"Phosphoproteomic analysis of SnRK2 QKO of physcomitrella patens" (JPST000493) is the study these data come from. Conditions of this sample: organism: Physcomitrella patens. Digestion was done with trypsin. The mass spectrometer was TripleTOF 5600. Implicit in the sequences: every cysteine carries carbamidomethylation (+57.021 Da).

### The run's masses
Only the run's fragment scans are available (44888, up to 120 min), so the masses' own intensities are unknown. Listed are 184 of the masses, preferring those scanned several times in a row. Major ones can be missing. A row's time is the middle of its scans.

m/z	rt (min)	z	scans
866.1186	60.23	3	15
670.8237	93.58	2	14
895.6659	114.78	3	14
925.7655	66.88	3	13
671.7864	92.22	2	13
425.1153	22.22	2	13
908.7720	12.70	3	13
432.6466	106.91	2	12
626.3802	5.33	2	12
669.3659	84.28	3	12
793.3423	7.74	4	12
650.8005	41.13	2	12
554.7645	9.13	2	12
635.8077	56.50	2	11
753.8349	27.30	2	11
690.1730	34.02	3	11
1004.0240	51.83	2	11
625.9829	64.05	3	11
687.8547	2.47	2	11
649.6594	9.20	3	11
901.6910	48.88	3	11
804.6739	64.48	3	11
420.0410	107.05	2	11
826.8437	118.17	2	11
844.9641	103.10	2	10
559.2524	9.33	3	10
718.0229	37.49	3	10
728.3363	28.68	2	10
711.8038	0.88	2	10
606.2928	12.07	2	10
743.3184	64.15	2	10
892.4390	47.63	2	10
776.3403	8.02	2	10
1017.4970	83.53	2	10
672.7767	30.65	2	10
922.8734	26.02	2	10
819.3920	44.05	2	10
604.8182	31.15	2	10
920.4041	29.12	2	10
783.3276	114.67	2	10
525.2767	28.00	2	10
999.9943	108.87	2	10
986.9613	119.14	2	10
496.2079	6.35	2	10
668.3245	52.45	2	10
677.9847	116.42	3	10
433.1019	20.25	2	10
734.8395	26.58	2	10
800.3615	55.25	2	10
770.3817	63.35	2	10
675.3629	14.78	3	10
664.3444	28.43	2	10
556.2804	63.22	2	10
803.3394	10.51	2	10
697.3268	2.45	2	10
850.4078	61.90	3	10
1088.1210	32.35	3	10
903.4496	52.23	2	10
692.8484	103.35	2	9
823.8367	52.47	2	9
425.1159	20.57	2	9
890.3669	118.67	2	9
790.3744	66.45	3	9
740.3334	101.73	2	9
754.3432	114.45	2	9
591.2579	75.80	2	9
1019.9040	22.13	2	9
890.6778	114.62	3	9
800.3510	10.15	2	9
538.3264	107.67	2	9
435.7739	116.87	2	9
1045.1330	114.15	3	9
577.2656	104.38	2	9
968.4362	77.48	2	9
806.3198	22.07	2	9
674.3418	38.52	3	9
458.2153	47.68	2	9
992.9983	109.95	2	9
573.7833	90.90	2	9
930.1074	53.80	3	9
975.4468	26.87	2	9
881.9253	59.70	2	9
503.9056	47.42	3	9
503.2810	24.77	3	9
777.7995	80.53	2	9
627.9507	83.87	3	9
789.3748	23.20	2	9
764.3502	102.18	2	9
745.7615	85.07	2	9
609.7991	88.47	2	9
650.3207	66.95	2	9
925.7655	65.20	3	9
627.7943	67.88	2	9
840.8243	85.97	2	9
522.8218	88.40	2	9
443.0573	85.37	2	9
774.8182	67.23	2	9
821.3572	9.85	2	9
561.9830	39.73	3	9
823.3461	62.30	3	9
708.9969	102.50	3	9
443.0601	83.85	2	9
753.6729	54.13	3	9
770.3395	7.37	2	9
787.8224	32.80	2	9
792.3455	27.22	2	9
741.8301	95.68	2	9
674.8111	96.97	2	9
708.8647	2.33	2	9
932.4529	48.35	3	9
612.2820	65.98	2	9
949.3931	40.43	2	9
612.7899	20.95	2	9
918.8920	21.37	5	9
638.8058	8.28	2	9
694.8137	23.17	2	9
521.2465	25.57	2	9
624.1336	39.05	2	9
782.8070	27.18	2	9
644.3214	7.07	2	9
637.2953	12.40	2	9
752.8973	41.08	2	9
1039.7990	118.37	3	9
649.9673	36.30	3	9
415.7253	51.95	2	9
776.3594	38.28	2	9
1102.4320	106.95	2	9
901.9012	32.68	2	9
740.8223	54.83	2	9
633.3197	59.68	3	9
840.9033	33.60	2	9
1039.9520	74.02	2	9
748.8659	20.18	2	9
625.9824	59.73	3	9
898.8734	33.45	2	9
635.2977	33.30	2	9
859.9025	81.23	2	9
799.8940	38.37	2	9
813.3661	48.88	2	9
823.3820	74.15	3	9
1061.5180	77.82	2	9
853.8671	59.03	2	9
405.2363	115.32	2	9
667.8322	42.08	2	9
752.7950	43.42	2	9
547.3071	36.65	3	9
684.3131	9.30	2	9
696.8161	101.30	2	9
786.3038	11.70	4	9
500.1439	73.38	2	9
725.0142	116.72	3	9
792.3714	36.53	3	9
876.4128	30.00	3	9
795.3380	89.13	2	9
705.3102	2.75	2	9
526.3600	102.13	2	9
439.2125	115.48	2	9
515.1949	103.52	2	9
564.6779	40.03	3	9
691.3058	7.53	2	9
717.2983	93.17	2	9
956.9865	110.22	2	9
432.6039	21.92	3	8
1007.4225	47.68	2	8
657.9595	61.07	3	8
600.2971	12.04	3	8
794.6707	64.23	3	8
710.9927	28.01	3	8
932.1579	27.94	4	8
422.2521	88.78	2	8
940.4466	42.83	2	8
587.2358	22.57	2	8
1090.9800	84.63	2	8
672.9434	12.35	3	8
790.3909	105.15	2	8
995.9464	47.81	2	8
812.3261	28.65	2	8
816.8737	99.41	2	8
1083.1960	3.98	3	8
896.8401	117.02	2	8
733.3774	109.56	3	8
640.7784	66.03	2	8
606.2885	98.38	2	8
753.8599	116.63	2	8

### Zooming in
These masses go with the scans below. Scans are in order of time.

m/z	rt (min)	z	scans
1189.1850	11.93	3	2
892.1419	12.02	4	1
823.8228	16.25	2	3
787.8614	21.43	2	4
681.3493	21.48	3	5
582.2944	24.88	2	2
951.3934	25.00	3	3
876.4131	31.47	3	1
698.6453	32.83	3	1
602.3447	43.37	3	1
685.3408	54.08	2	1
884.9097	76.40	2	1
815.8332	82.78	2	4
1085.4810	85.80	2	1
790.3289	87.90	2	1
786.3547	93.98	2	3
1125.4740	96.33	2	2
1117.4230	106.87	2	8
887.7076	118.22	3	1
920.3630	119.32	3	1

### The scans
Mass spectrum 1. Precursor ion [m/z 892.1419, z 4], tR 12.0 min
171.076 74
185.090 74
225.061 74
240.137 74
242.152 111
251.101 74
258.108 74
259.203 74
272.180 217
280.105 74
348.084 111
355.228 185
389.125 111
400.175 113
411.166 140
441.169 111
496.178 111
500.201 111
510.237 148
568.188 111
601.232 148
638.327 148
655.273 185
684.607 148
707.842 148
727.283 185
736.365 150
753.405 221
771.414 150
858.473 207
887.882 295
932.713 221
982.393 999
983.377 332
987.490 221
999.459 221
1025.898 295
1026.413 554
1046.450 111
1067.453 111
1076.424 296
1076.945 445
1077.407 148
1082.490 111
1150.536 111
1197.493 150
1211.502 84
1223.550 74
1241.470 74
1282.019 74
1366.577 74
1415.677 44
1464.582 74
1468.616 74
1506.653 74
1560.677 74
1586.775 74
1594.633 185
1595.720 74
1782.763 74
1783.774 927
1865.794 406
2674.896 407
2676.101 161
Ranking:
- LLQESTVSGAADNQTSPSAEDGTCY[+79.9663]ETSARSPR, probability 0.45
- LLQESTVSGAADNQTSPSAEDGTCYETSARS[+79.9663]PR, probability 0.25
- LLQESTVSGAADNQTSPSAEDGTCYETS[+79.9663]ARSPR, probability 0.05
- LLQESTVSGAADNQTSPSAEDGTCYET[+79.9663]SARSPR, probability 0.05
Labelled peaks (top candidate): int. AAD (258.108), b3 (355.228), y17(3+) (655.273), b7-H2O (753.405), b7 (771.414), b8 (858.473), prec-NH3(4+) (887.882), y17(2+) (982.393), y18(2+) (1025.898), y19(2+) (1076.424), y21(2+) (1197.493), y23-NH3(2+) (1282.019), y12 (1464.582)

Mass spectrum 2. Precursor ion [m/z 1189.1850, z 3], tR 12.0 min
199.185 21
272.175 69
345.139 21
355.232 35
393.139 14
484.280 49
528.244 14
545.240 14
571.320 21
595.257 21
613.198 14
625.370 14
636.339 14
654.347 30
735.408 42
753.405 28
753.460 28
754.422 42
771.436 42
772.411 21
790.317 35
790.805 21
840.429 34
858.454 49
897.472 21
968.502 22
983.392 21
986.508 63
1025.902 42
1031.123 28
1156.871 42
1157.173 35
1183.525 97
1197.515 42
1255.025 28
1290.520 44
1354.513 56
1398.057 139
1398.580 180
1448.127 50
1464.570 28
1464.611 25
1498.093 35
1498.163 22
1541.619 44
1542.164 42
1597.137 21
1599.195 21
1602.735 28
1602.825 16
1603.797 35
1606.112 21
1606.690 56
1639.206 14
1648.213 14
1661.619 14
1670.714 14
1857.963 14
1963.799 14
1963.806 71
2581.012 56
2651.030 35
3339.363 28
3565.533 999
Ranking:
- LLQESTVSGAADNQTSPSAEDGTCY[+79.9663]ETSARSPR, probability 0.65
- LLQESTVSGAADNQTSPSAEDGTCYETSARS[+79.9663]PR, probability 0.20
Labelled peaks (top candidate): y2 (272.175), int. QES (345.139), b3 (355.232), b4 (484.280), b5 (571.320), b6-H2O (654.347), b7-H2O (753.405), b7 (771.436), y13(2+) (790.317), b8 (858.454), b9-H2O (897.472), b10-H2O (968.502), b10 (986.508), y18(2+) (1025.902), prec-NH3(3+) (1183.525), y22(2+) (1255.025), y23(2+) (1290.520), y26(2+) (1398.057), y12 (1464.611), y28(2+) (1498.093), y29(2+) (1541.619), y30-H2O(2+) (1597.137), b16 (1602.735), b31-NH3(2+) (1639.206), y17 (1963.799), y24 (2651.030), y31 (3339.363), prec (3565.533)

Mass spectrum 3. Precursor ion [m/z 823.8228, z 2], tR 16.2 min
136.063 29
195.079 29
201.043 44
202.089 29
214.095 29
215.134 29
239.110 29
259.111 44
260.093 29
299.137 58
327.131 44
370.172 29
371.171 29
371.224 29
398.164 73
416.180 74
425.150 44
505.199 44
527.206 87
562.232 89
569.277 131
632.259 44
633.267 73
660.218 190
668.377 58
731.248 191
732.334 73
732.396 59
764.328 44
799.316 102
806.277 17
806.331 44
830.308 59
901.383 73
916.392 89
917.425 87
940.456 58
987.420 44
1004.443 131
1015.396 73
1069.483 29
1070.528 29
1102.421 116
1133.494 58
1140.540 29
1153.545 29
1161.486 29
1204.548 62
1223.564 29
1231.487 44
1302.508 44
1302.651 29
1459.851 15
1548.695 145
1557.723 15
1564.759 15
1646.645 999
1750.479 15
Ranking:
- ESGAAESNAVAGGM[+15.9949]GS[+79.9663]R, probability 0.90
Labelled peaks: b4-H2O (327.131), b5-H2O (398.164), b5 (416.180), b6-H2O (527.206), y6-H3PO4 (562.232), b7 (632.259), y7-H3PO4 (633.267), y6 (660.218), y7 (731.248), y8-H3PO4 (732.334), b9-H2O (799.316), y8 (830.308), b10 (916.392), y10-H3PO4 (917.425), b11 (987.420), y11-H3PO4 (1004.443), y10 (1015.396), y11 (1102.421), y12-H3PO4 (1133.494), y13-H3PO4 (1204.548), y12 (1231.487), y13 (1302.508), prec (1646.645)

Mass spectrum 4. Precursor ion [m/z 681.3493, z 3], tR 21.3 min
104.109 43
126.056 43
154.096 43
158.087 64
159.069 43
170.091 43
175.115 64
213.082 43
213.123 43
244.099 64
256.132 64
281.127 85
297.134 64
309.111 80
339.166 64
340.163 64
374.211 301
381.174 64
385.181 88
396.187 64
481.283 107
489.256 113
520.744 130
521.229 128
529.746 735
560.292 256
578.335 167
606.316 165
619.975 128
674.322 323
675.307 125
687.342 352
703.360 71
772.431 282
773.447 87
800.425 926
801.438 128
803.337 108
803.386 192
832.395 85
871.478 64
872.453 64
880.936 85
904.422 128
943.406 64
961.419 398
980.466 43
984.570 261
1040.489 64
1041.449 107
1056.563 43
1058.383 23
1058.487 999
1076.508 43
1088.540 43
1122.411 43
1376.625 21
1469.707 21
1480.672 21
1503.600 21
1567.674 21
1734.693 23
Ranking:
- LAPPPPPSGGLPGTENADQAR, probability 0.90
Labelled peaks: int. PPSG (339.166), y3 (374.211), int. PPSGG (396.187), y10-H2O(2+) (520.744), y10-NH3(2+) (521.229), y10(2+) (529.746), y19(3+) (619.975), y6 (674.322), y17(2+) (832.395), b10 (871.478), y18(2+) (880.936), y8 (904.422), y9-H2O (943.406), y9 (961.419), b11 (984.570), y10-H2O (1040.489), y10-NH3 (1041.449), y10 (1058.487), y15 (1469.707)

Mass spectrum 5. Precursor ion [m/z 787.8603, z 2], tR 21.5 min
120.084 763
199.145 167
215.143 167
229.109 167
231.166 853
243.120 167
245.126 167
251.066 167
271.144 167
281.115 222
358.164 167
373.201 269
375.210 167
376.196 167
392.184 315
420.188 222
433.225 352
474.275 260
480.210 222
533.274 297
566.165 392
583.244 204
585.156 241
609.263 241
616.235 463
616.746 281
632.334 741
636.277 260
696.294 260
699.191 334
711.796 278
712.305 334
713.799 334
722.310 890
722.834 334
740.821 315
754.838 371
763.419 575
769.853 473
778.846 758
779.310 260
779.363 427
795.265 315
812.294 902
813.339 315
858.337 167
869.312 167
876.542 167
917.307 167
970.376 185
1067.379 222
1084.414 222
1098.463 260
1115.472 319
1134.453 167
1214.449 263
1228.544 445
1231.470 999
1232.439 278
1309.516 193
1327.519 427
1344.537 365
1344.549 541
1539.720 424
Ranking:
- S[+79.9663]SSENNLGTNFLVL, probability 0.45
- SSS[+79.9663]ENNLGTNFLVL, probability 0.35
- SS[+79.9663]SENNLGTNFLVL, probability 0.20
Labelled peaks (top candidate): y2 (231.166), int. GTNF (420.188), int. NFLV (474.275), b5 (585.156), b6 (699.191), prec-H2O(2+) (778.846), b7-NH3 (795.265), b7 (812.294), b8 (869.312), b10-NH3 (1067.379), b10 (1084.414), b11-NH3 (1214.449), b11 (1231.470), b12-NH3 (1327.519), b12 (1344.549)

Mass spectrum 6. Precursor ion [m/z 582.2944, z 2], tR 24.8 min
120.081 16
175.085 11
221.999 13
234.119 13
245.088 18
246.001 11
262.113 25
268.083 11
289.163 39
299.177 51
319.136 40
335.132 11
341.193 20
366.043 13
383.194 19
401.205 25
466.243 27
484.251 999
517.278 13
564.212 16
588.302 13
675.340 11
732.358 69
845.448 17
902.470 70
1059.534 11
Ranking:
- NFGLGSAIDNR, probability 0.99
Labelled peaks: F immonium (120.081), a2 (234.119), b2-NH3 (245.088), y2 (289.163), b3 (319.136), y4 (517.278), y5 (588.302), y6 (675.340), y7 (732.358), y8 (845.448), y9 (902.470)

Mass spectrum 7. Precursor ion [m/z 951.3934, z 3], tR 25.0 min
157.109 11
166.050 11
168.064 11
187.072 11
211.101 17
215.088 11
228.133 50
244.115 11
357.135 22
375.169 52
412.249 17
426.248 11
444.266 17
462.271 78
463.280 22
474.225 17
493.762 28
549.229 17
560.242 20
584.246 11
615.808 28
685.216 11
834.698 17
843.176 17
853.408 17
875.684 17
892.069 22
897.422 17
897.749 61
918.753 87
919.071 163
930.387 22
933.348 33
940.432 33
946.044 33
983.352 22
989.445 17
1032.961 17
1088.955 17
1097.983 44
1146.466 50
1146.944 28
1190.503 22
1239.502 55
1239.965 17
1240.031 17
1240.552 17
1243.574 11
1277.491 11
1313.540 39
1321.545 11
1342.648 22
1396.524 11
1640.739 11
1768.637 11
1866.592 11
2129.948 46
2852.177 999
Ranking:
- LNM[+15.9949]WSYGDVES[+79.9663]DEEDTPRRPM[+15.9949]GR, probability 0.25
- LNM[+15.9949]WS[+79.9663]YGDVESDEEDTPRRPM[+15.9949]GR, probability 0.20
- LNM[+15.9949]WSY[+79.9663]GDVESDEEDTPRRPM[+15.9949]GR, probability 0.15
Labelled peaks (top candidate): y1-H2O (157.109), b2 (228.133), b3 (375.169), y8(2+) (493.762), y10(2+) (615.808), y21(3+) (875.684), y19(2+) (1146.466), y20-H3PO4(2+) (1190.503), y20(2+) (1239.502), prec (2852.177)

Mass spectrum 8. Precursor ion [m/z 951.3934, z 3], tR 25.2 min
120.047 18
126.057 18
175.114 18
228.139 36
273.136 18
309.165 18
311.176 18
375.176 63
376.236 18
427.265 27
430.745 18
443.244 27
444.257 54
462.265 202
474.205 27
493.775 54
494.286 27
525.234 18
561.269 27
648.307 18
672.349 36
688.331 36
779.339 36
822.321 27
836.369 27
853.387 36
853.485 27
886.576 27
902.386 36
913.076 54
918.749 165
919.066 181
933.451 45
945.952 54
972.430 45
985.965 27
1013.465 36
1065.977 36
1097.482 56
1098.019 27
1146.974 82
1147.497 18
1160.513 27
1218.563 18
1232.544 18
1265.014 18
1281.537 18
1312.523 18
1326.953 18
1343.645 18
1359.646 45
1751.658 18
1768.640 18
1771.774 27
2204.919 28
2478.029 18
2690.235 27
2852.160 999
Ranking:
- LNM[+15.9949]WSYGDVES[+79.9663]DEEDTPRRPM[+15.9949]GR, probability 0.80
- LNM[+15.9949]WS[+79.9663]YGDVESDEEDTPRRPM[+15.9949]GR, probability 0.05
Labelled peaks (top candidate): b2 (228.139), b3-CH4SO (311.176), b3 (375.176), y7(2+) (443.244), y8(2+) (493.775), prec-H3PO4(3+) (918.749), y17-H3PO4(2+) (972.430), y19-H3PO4(2+) (1097.482), y11 (1359.646), b14 (1751.658), y18 (2204.919), y20 (2478.029)

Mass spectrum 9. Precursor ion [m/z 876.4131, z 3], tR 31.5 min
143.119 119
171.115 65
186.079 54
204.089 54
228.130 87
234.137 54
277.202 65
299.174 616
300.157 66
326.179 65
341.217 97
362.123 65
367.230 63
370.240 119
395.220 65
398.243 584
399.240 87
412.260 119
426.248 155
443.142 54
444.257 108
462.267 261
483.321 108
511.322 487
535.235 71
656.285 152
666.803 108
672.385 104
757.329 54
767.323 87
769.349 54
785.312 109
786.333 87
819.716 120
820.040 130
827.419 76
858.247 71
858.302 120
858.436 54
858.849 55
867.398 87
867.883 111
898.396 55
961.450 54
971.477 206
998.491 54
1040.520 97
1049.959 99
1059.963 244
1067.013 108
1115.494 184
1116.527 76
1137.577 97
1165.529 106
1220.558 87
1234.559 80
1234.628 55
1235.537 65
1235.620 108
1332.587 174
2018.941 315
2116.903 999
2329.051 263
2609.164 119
Ranking:
- AVQVLPVESQDEPPS[+79.9663]PSDHSTLSK, probability 0.85
Labelled peaks: a2 (143.119), b2 (171.115), b3 (299.174), int. QVL (341.217), b4 (398.243), b5 (511.322), y12(2+) (666.803), y22(3+) (819.716), y18-H3PO4(2+) (961.450), y9 (971.477), y10-H3PO4 (1040.520), y19-H2O(2+) (1049.959), y20(2+) (1115.494), y22-NH3(2+) (1220.558), y12-H3PO4 (1234.628), y11 (1235.537), y12 (1332.587), y19-H3PO4 (2018.941), y19 (2116.903), y21 (2329.051)

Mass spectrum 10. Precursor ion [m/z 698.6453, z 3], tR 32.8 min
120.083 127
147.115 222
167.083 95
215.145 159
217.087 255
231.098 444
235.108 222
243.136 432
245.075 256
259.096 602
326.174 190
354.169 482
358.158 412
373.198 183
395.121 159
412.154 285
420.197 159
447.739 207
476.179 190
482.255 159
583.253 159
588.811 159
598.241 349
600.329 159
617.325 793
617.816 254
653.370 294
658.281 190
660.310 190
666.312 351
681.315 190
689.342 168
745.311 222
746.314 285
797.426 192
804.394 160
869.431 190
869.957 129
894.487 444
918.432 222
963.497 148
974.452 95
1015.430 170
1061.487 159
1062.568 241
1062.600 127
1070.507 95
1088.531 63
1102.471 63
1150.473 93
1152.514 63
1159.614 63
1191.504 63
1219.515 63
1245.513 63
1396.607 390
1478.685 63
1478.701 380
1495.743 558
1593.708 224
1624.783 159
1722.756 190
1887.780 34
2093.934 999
Ranking:
- EELEDFGNVS[+79.9663]PGSHAANIK, probability 0.99
Labelled peaks: F immonium (120.083), y1 (147.115), a2 (231.098), int. EL (243.136), b2 (259.096), b3-H2O (354.169), y9(2+) (447.739), y10-H3PO4(2+) (482.255), y12-H3PO4(2+) (588.811), b5-H2O (598.241), y13-H3PO4(2+) (617.325), y6 (653.370), y13(2+) (666.312), b6-H2O (745.311), y8 (797.426), y17-H3PO4(2+) (869.431), y9 (894.487), y17(2+) (918.432), y10-H3PO4 (963.497), b9-H2O (1015.430), y10 (1061.487), y11-H3PO4 (1062.568), b10-H3PO4 (1102.471), y14 (1478.685), y15-H3PO4 (1495.743), y15 (1593.708), y16-H3PO4 (1624.783), y16 (1722.756), prec (2093.934)

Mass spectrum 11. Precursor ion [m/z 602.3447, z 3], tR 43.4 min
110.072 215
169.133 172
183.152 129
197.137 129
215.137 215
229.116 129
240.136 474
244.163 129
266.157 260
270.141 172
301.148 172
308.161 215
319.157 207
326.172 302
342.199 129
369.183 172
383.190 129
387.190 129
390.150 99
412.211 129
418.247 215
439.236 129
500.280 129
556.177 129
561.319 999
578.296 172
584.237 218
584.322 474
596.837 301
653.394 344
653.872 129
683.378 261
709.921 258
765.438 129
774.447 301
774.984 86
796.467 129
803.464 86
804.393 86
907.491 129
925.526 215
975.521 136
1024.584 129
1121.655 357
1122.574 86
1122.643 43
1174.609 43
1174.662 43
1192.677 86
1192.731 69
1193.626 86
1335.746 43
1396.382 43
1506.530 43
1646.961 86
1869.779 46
Ranking:
- GTVEIIAPVELVHKGDK, probability 0.99
Labelled peaks: H immonium (110.072), b3-H2O (240.136), y3-H2O (301.148), int. PVE-H2O (308.161), y3 (319.157), int. PVE (326.172), y6(2+) (342.199), b4-H2O (369.183), b4 (387.190), b5 (500.280), y10(2+) (561.319), y5 (584.322), y11(2+) (596.837), y12(2+) (653.394), y6 (683.378), y13(2+) (709.921), y14-H2O(2+) (765.438), y14(2+) (774.447), y7 (796.467), y8-H2O (907.491), y8 (925.526), y9 (1024.584), y10 (1121.655), b11 (1122.643), y11-H2O (1174.662), y11 (1192.677), y15 (1646.961)

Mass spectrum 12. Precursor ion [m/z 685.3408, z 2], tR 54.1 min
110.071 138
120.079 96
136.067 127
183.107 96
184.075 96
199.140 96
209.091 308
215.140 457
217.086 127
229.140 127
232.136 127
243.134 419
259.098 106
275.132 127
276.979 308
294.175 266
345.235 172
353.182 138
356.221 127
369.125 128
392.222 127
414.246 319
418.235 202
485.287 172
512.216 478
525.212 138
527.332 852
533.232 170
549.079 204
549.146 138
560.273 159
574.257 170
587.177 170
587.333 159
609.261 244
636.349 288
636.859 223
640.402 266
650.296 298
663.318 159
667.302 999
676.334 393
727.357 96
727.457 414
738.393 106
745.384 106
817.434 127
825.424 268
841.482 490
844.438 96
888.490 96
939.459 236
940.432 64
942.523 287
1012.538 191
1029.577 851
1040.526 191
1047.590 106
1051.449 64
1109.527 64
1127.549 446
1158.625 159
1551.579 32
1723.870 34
Ranking:
- LESTNSLLS[+79.9663]IGR, probability 0.99
Labelled peaks: a2 (215.140), b2 (243.134), y4-H3PO4 (414.246), y4 (512.216), y5-H3PO4 (527.332), prec-H3PO4(2+) (636.349), y6-H3PO4 (640.402), prec-H2O(2+) (676.334), b7-H2O (727.357), y7-H3PO4 (727.457), y6 (738.393), b7 (745.384), y7 (825.424), y8-H3PO4 (841.482), y8 (939.459), y9-H3PO4 (942.523), y10-H3PO4 (1029.577), y9 (1040.526), y10-H2O (1109.527), y10 (1127.549), y11-H3PO4 (1158.625)

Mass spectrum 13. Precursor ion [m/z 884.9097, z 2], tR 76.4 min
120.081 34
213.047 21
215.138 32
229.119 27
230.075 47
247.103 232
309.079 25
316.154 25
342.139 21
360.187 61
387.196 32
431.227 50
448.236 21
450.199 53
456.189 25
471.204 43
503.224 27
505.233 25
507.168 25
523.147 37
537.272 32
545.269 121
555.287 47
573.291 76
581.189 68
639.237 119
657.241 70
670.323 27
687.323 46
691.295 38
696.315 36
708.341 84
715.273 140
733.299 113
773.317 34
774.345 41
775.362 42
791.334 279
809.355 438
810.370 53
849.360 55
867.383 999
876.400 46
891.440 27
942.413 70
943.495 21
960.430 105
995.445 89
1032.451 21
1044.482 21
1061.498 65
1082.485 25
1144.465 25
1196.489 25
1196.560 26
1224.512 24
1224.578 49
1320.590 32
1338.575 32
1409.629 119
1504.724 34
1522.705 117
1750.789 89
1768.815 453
Ranking:
- ASIDSVNSWTYNAINN, probability 0.99
Labelled peaks: y2-NH3 (230.075), y2 (247.103), y3 (360.187), y4 (431.227), int. TYNA (450.199), y5 (545.269), b6-H2O (555.287), b6 (573.291), b7 (687.323), y6-NH3 (691.295), y6 (708.341), prec-NH3(2+) (876.400), b9 (960.430), y8 (995.445), b10-NH3 (1044.482), b10 (1061.498), y9 (1082.485), b12-H2O (1320.590), b12 (1338.575), b13 (1409.629), b14-H2O (1504.724), b14 (1522.705), prec (1768.815)

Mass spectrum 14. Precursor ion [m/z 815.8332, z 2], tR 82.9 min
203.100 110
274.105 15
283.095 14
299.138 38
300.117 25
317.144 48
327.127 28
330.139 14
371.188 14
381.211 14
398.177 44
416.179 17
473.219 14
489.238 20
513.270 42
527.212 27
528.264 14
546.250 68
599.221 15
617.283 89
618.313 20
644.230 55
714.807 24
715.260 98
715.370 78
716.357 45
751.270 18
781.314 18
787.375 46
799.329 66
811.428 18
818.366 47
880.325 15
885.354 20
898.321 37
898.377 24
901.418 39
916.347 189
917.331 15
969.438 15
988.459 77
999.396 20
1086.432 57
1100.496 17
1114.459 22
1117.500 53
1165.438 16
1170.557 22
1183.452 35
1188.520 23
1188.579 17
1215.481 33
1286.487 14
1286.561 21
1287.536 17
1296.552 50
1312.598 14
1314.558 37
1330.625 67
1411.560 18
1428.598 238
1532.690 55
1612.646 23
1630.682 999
Compared with scan 3, this peptide measures about 15.98 Da lighter. Shared peaks include that scan's b5. Shifted by that mass: that scan's y6 to 644.230, y7 to 715.260, y10 to 999.396, y11 to 1086.432, y12 to 1215.481.
Ranking:
- ESGAAESNAVAGGMGS[+79.9663]R, probability 0.99
Labelled peaks: b3 (274.105), b4-H2O (327.127), b5 (416.179), b6-H2O (527.212), y6-H3PO4 (546.250), y7-H3PO4 (617.283), y6 (644.230), y7 (715.260), y8-H3PO4 (716.357), y9-H3PO4 (787.375), b9-H2O (799.329), y9 (885.354), b10-H2O (898.377), y10-H3PO4 (901.418), b11-H2O (969.438), y11-H3PO4 (988.459), y10 (999.396), y11 (1086.432), y12-H3PO4 (1117.500), y13-H3PO4 (1188.520), y12 (1215.481)

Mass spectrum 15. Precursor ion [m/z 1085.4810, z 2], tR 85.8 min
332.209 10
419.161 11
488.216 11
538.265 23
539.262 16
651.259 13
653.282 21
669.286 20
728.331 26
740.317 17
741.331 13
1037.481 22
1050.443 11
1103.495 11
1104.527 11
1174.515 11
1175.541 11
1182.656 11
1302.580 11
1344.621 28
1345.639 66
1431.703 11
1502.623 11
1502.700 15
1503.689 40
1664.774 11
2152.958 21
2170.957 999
Ranking:
- SPYSAYAQQASSYLDGYGNK, probability 0.90
Labelled peaks: b5-H2O (488.216), y5 (538.265), y6 (653.282), b6 (669.286), b7 (740.317), b10-NH3 (1050.443), y10 (1103.495), y11 (1174.515), y12 (1302.580), y15 (1664.774)

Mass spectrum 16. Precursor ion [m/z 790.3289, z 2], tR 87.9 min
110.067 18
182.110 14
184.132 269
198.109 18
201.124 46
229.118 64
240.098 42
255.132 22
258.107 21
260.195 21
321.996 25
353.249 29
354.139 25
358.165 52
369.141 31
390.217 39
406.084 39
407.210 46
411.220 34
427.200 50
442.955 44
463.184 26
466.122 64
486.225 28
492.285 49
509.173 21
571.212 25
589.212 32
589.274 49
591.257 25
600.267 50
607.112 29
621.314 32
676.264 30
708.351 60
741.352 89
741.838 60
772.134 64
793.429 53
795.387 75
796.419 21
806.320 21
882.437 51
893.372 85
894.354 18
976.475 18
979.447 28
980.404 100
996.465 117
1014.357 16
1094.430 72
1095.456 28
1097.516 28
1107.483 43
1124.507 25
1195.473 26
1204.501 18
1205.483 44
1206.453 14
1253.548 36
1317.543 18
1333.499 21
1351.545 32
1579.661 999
Ranking:
- VEEQNSSSEYS[+79.9663]IK, probability 0.98
Labelled peaks: a2 (201.124), b2 (229.118), y2 (260.195), b3 (358.165), y3 (427.200), b4 (486.225), y4-H3PO4 (492.285), b5 (600.267), y5-H3PO4 (621.314), y11(2+) (676.264), y6-H3PO4 (708.351), prec-H3PO4(2+) (741.352), y7-H3PO4 (795.387), y6 (806.320), y8-H3PO4 (882.437), y7 (893.372), y8 (980.404), y9-H3PO4 (996.465), y9 (1094.430), y10-H3PO4 (1124.507), y10-H2O (1204.501), y10-NH3 (1205.483), y11-H3PO4 (1253.548), y11 (1351.545), prec (1579.661)

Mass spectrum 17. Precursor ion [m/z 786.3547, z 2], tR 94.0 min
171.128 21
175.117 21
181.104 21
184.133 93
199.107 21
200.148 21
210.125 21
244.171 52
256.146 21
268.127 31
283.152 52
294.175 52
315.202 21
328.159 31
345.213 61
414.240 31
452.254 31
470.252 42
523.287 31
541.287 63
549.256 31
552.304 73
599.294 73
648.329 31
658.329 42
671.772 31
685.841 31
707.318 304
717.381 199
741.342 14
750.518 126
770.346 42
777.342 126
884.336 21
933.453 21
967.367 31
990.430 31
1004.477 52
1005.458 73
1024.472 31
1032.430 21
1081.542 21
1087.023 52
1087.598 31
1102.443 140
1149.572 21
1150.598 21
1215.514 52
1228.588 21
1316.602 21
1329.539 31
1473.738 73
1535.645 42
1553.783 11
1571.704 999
Ranking:
- GTPTLAM[+15.9949]S[+79.9663]PTSSTPK, probability 0.95
Labelled peaks: y3 (345.213), y4-H2O (414.240), b5-H2O (452.254), b5 (470.252), b6-H2O (523.287), b6 (541.287), y13-H3PO4(2+) (658.329), y13(2+) (707.318), y7 (717.381), prec-H2O(2+) (777.342), y9-H3PO4 (933.453), y10-H3PO4 (1004.477), y10 (1102.443), y11 (1215.514), y12 (1316.602), prec (1571.704)

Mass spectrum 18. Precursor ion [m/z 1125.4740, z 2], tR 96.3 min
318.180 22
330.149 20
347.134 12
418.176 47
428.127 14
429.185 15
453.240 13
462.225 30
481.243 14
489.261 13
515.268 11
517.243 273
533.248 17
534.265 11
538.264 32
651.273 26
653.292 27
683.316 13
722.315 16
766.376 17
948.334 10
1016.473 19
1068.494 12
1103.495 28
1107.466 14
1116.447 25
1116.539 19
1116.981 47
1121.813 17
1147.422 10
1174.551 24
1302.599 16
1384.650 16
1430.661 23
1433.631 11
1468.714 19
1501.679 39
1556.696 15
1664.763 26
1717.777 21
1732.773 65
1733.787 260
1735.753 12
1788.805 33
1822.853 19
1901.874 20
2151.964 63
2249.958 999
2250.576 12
Against scan 15, the neutral mass is about 79.99 Da heavier. The peaks in common include scan 15's y5, y6, y10, y12 and y15.
Ranking:
- S[+79.9663]PYSAYAQQASSYLDGYGNK, probability 0.98
Labelled peaks: y3 (318.180), b3-H3PO4 (330.149), b3 (428.127), y4 (481.243), y5 (538.264), b6-H3PO4 (651.273), y6 (653.292), b7-H3PO4 (722.315), y7 (766.376), y9 (1016.473), y10 (1103.495), prec-NH3(2+) (1116.981), y11 (1174.551), y12 (1302.599), y13 (1430.661), y14 (1501.679), y15 (1664.763), y16-H2O (1717.777), y17 (1822.853), prec (2249.958)

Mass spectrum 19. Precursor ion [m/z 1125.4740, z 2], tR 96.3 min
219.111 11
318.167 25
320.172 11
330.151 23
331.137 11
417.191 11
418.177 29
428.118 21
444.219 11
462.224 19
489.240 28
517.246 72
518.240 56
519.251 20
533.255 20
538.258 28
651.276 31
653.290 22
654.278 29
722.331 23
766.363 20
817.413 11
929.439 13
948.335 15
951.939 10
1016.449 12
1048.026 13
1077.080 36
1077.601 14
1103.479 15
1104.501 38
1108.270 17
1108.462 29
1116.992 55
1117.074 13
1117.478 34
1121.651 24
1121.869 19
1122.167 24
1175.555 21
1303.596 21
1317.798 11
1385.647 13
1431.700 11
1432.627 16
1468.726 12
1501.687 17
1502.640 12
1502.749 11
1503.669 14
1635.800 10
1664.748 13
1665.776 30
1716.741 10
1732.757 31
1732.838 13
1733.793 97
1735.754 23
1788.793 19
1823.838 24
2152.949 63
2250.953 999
Same precursor as scan 18 and at about the same time. The peaks in common include scan 18's b3, y5, y6, y7, y10, y14 and y15.
Ranking:
- S[+79.9663]PYSAYAQQASSYLDGYGNK, probability 0.85
Labelled peaks: b3-H3PO4 (330.151), b3 (428.118), y5 (538.258), b6-H3PO4 (651.276), y6 (653.290), y7 (766.363), y8 (929.439), b8 (948.335), y9 (1016.449), y10 (1103.479), y14 (1501.687), y15 (1664.748), y16 (1735.754)

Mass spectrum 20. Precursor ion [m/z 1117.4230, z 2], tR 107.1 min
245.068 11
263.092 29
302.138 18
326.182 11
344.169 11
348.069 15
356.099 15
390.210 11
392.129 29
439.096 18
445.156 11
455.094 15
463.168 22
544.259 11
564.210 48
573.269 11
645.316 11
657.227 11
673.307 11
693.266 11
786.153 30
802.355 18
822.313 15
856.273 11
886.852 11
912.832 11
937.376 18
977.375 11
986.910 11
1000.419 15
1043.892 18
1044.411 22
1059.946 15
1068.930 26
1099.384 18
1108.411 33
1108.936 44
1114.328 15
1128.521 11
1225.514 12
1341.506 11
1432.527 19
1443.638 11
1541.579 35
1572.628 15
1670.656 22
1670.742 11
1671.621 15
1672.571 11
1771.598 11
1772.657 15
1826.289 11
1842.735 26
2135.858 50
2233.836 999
Ranking:
- LTEAEEES[+79.9663]EKDAEETAEDE, probability 0.99
Labelled peaks: y2 (263.092), int. TEA (302.138), y3 (392.129), y4-H2O (445.156), y4 (463.168), b5 (544.259), y5 (564.210), a6 (645.316), b6 (673.307), y6 (693.266), b7 (802.355), y7 (822.313), b17-H2O(2+) (977.375), b9-H3PO4 (1000.419), b18(2+) (1043.892), prec-H2O(2+) (1108.411), b10-H3PO4 (1128.521), b11 (1341.506), y12 (1432.527), b13-H3PO4 (1443.638), b13 (1541.579), b14-H3PO4 (1572.628), b14 (1670.656), y14-H2O (1672.571), b16 (1842.735), prec (2233.836)

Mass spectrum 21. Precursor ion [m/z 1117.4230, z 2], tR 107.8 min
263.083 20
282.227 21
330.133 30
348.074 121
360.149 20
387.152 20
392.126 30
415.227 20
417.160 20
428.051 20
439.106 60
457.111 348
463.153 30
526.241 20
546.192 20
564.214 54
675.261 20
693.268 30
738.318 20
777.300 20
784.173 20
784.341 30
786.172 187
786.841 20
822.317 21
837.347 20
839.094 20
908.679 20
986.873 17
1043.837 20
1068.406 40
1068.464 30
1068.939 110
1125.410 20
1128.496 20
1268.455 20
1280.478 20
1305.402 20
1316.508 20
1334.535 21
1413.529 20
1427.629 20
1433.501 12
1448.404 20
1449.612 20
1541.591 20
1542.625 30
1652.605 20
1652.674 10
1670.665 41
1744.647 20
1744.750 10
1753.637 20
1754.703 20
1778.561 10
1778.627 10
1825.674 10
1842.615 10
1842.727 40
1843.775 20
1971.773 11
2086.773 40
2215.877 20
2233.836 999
The same precursor as scan 20. Shared peaks include scan 20's b13, b16, y3, y5 and y6.
Ranking:
- LTEAEEES[+79.9663]EKDAEETAEDE, probability 0.85
Labelled peaks: y2 (263.083), y3 (392.126), b5-H2O (526.241), y5 (564.214), y6 (693.268), b7-H2O (784.341), b14-H3PO4(2+) (786.841), b15-H3PO4(2+) (837.347), b10-H3PO4 (1128.496), y12-H3PO4 (1334.535), b13 (1541.591), b14-H2O (1652.605), b16-H3PO4 (1744.750), b15-H2O (1753.637), b16-NH3 (1825.674), b16 (1842.727), b17 (1971.773), b18 (2086.773), prec (2233.836)

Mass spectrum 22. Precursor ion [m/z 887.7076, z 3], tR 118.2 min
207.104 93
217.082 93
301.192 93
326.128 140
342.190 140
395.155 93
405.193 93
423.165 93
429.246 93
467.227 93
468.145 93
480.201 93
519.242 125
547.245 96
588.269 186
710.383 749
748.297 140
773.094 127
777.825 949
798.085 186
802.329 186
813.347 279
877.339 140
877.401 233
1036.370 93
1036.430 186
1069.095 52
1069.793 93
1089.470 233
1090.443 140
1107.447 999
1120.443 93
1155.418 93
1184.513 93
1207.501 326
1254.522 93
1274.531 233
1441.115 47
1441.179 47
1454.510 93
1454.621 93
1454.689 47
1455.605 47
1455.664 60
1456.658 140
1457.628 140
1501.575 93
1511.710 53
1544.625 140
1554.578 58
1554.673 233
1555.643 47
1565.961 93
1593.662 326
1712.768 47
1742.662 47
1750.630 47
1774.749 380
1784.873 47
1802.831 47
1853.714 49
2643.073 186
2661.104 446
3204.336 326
Ranking:
- MYQGGAGGGEGAAPSYGGTDS[+79.9663]PPSGAGPK, probability 0.70
- MYQGGAGGGEGAAPSYGGT[+79.9663]DSPPSGAGPK, probability 0.20
Labelled peaks (top candidate): int. TD (217.082), y3 (301.192), b3 (423.165), y5 (429.246), int. PPSGAG (467.227), y8 (710.383), y16(2+) (777.825), y17(2+) (813.347), b12 (1036.430), b13-NH3 (1090.443), b13 (1107.447), y13 (1207.501), b15-NH3 (1274.531), b16 (1454.621), y16-H3PO4 (1456.658), y16 (1554.673), b21-H3PO4 (1853.714), prec (2661.104)

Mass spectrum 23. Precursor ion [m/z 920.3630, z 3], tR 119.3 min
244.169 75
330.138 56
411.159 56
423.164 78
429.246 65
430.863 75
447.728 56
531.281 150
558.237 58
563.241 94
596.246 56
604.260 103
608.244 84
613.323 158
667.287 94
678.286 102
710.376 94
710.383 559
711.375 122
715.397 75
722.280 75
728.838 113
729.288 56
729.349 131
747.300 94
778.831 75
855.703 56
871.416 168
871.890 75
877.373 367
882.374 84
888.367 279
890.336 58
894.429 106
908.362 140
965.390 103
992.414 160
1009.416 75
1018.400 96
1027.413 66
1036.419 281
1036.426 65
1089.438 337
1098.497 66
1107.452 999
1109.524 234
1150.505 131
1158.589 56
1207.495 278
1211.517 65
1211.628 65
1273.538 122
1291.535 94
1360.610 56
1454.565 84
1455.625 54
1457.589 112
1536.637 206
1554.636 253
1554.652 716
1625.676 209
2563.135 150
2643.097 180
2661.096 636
Ranking:
- M[+15.9949]Y[+79.9663]QGGAGGGEGAAPSYGGTDS[+79.9663]PPSGAGPK picked at isotope +2, probability 0.90
Labelled peaks: y2 (244.169), y5 (429.246), y10-H3PO4(2+) (447.728), int. PSYGGT (563.241), y13(2+) (604.260), y7 (613.323), y8 (710.383), y16-H3PO4(2+) (728.838), y15(2+) (729.288), y9 (877.373), y10-H3PO4 (894.429), y10 (992.414), y23(2+) (1027.413), y13-H3PO4 (1109.524), y13 (1207.495), y15 (1457.589), y16-H2O (1536.637), y16 (1554.652), y17 (1625.676)

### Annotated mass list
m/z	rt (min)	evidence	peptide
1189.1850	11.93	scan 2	LLQESTVSGAADNQTSPSAEDGTCY[+79.9663]ETSARSPR (site uncertain)
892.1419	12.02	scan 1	LLQESTVSGAADNQTSPSAEDGTCY[+79.9663]ETSARSPR (only a guess)
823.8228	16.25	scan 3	ESGAAESNAVAGGM[+15.9949]GS[+79.9663]R
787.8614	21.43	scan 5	S[+79.9663]SSENNLGTNFLVL (site uncertain)
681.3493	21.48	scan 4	LAPPPPPSGGLPGTENADQAR
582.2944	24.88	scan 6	NFGLGSAIDNR
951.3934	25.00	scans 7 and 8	LNM[+15.9949]WSYGDVES[+79.9663]DEEDTPRRPM[+15.9949]GR (site uncertain)
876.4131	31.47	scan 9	AVQVLPVESQDEPPS[+79.9663]PSDHSTLSK
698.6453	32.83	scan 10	EELEDFGNVS[+79.9663]PGSHAANIK
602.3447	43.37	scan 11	GTVEIIAPVELVHKGDK
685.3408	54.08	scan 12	LESTNSLLS[+79.9663]IGR
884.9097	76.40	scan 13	ASIDSVNSWTYNAINN
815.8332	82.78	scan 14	ESGAAESNAVAGGMGS[+79.9663]R
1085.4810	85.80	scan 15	SPYSAYAQQASSYLDGYGNK
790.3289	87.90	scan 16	VEEQNSSSEYS[+79.9663]IK
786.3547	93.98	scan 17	GTPTLAM[+15.9949]S[+79.9663]PTSSTPK
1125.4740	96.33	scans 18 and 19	S[+79.9663]PYSAYAQQASSYLDGYGNK
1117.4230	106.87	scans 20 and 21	LTEAEEES[+79.9663]EKDAEETAEDE
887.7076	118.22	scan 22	MYQGGAGGGEGAAPSYGGTDS[+79.9663]PPSGAGPK (site uncertain)
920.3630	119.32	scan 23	M[+15.9949]Y[+79.9663]QGGAGGGEGAAPSYGGTDS[+79.9663]PPSGAGPK picked at isotope +2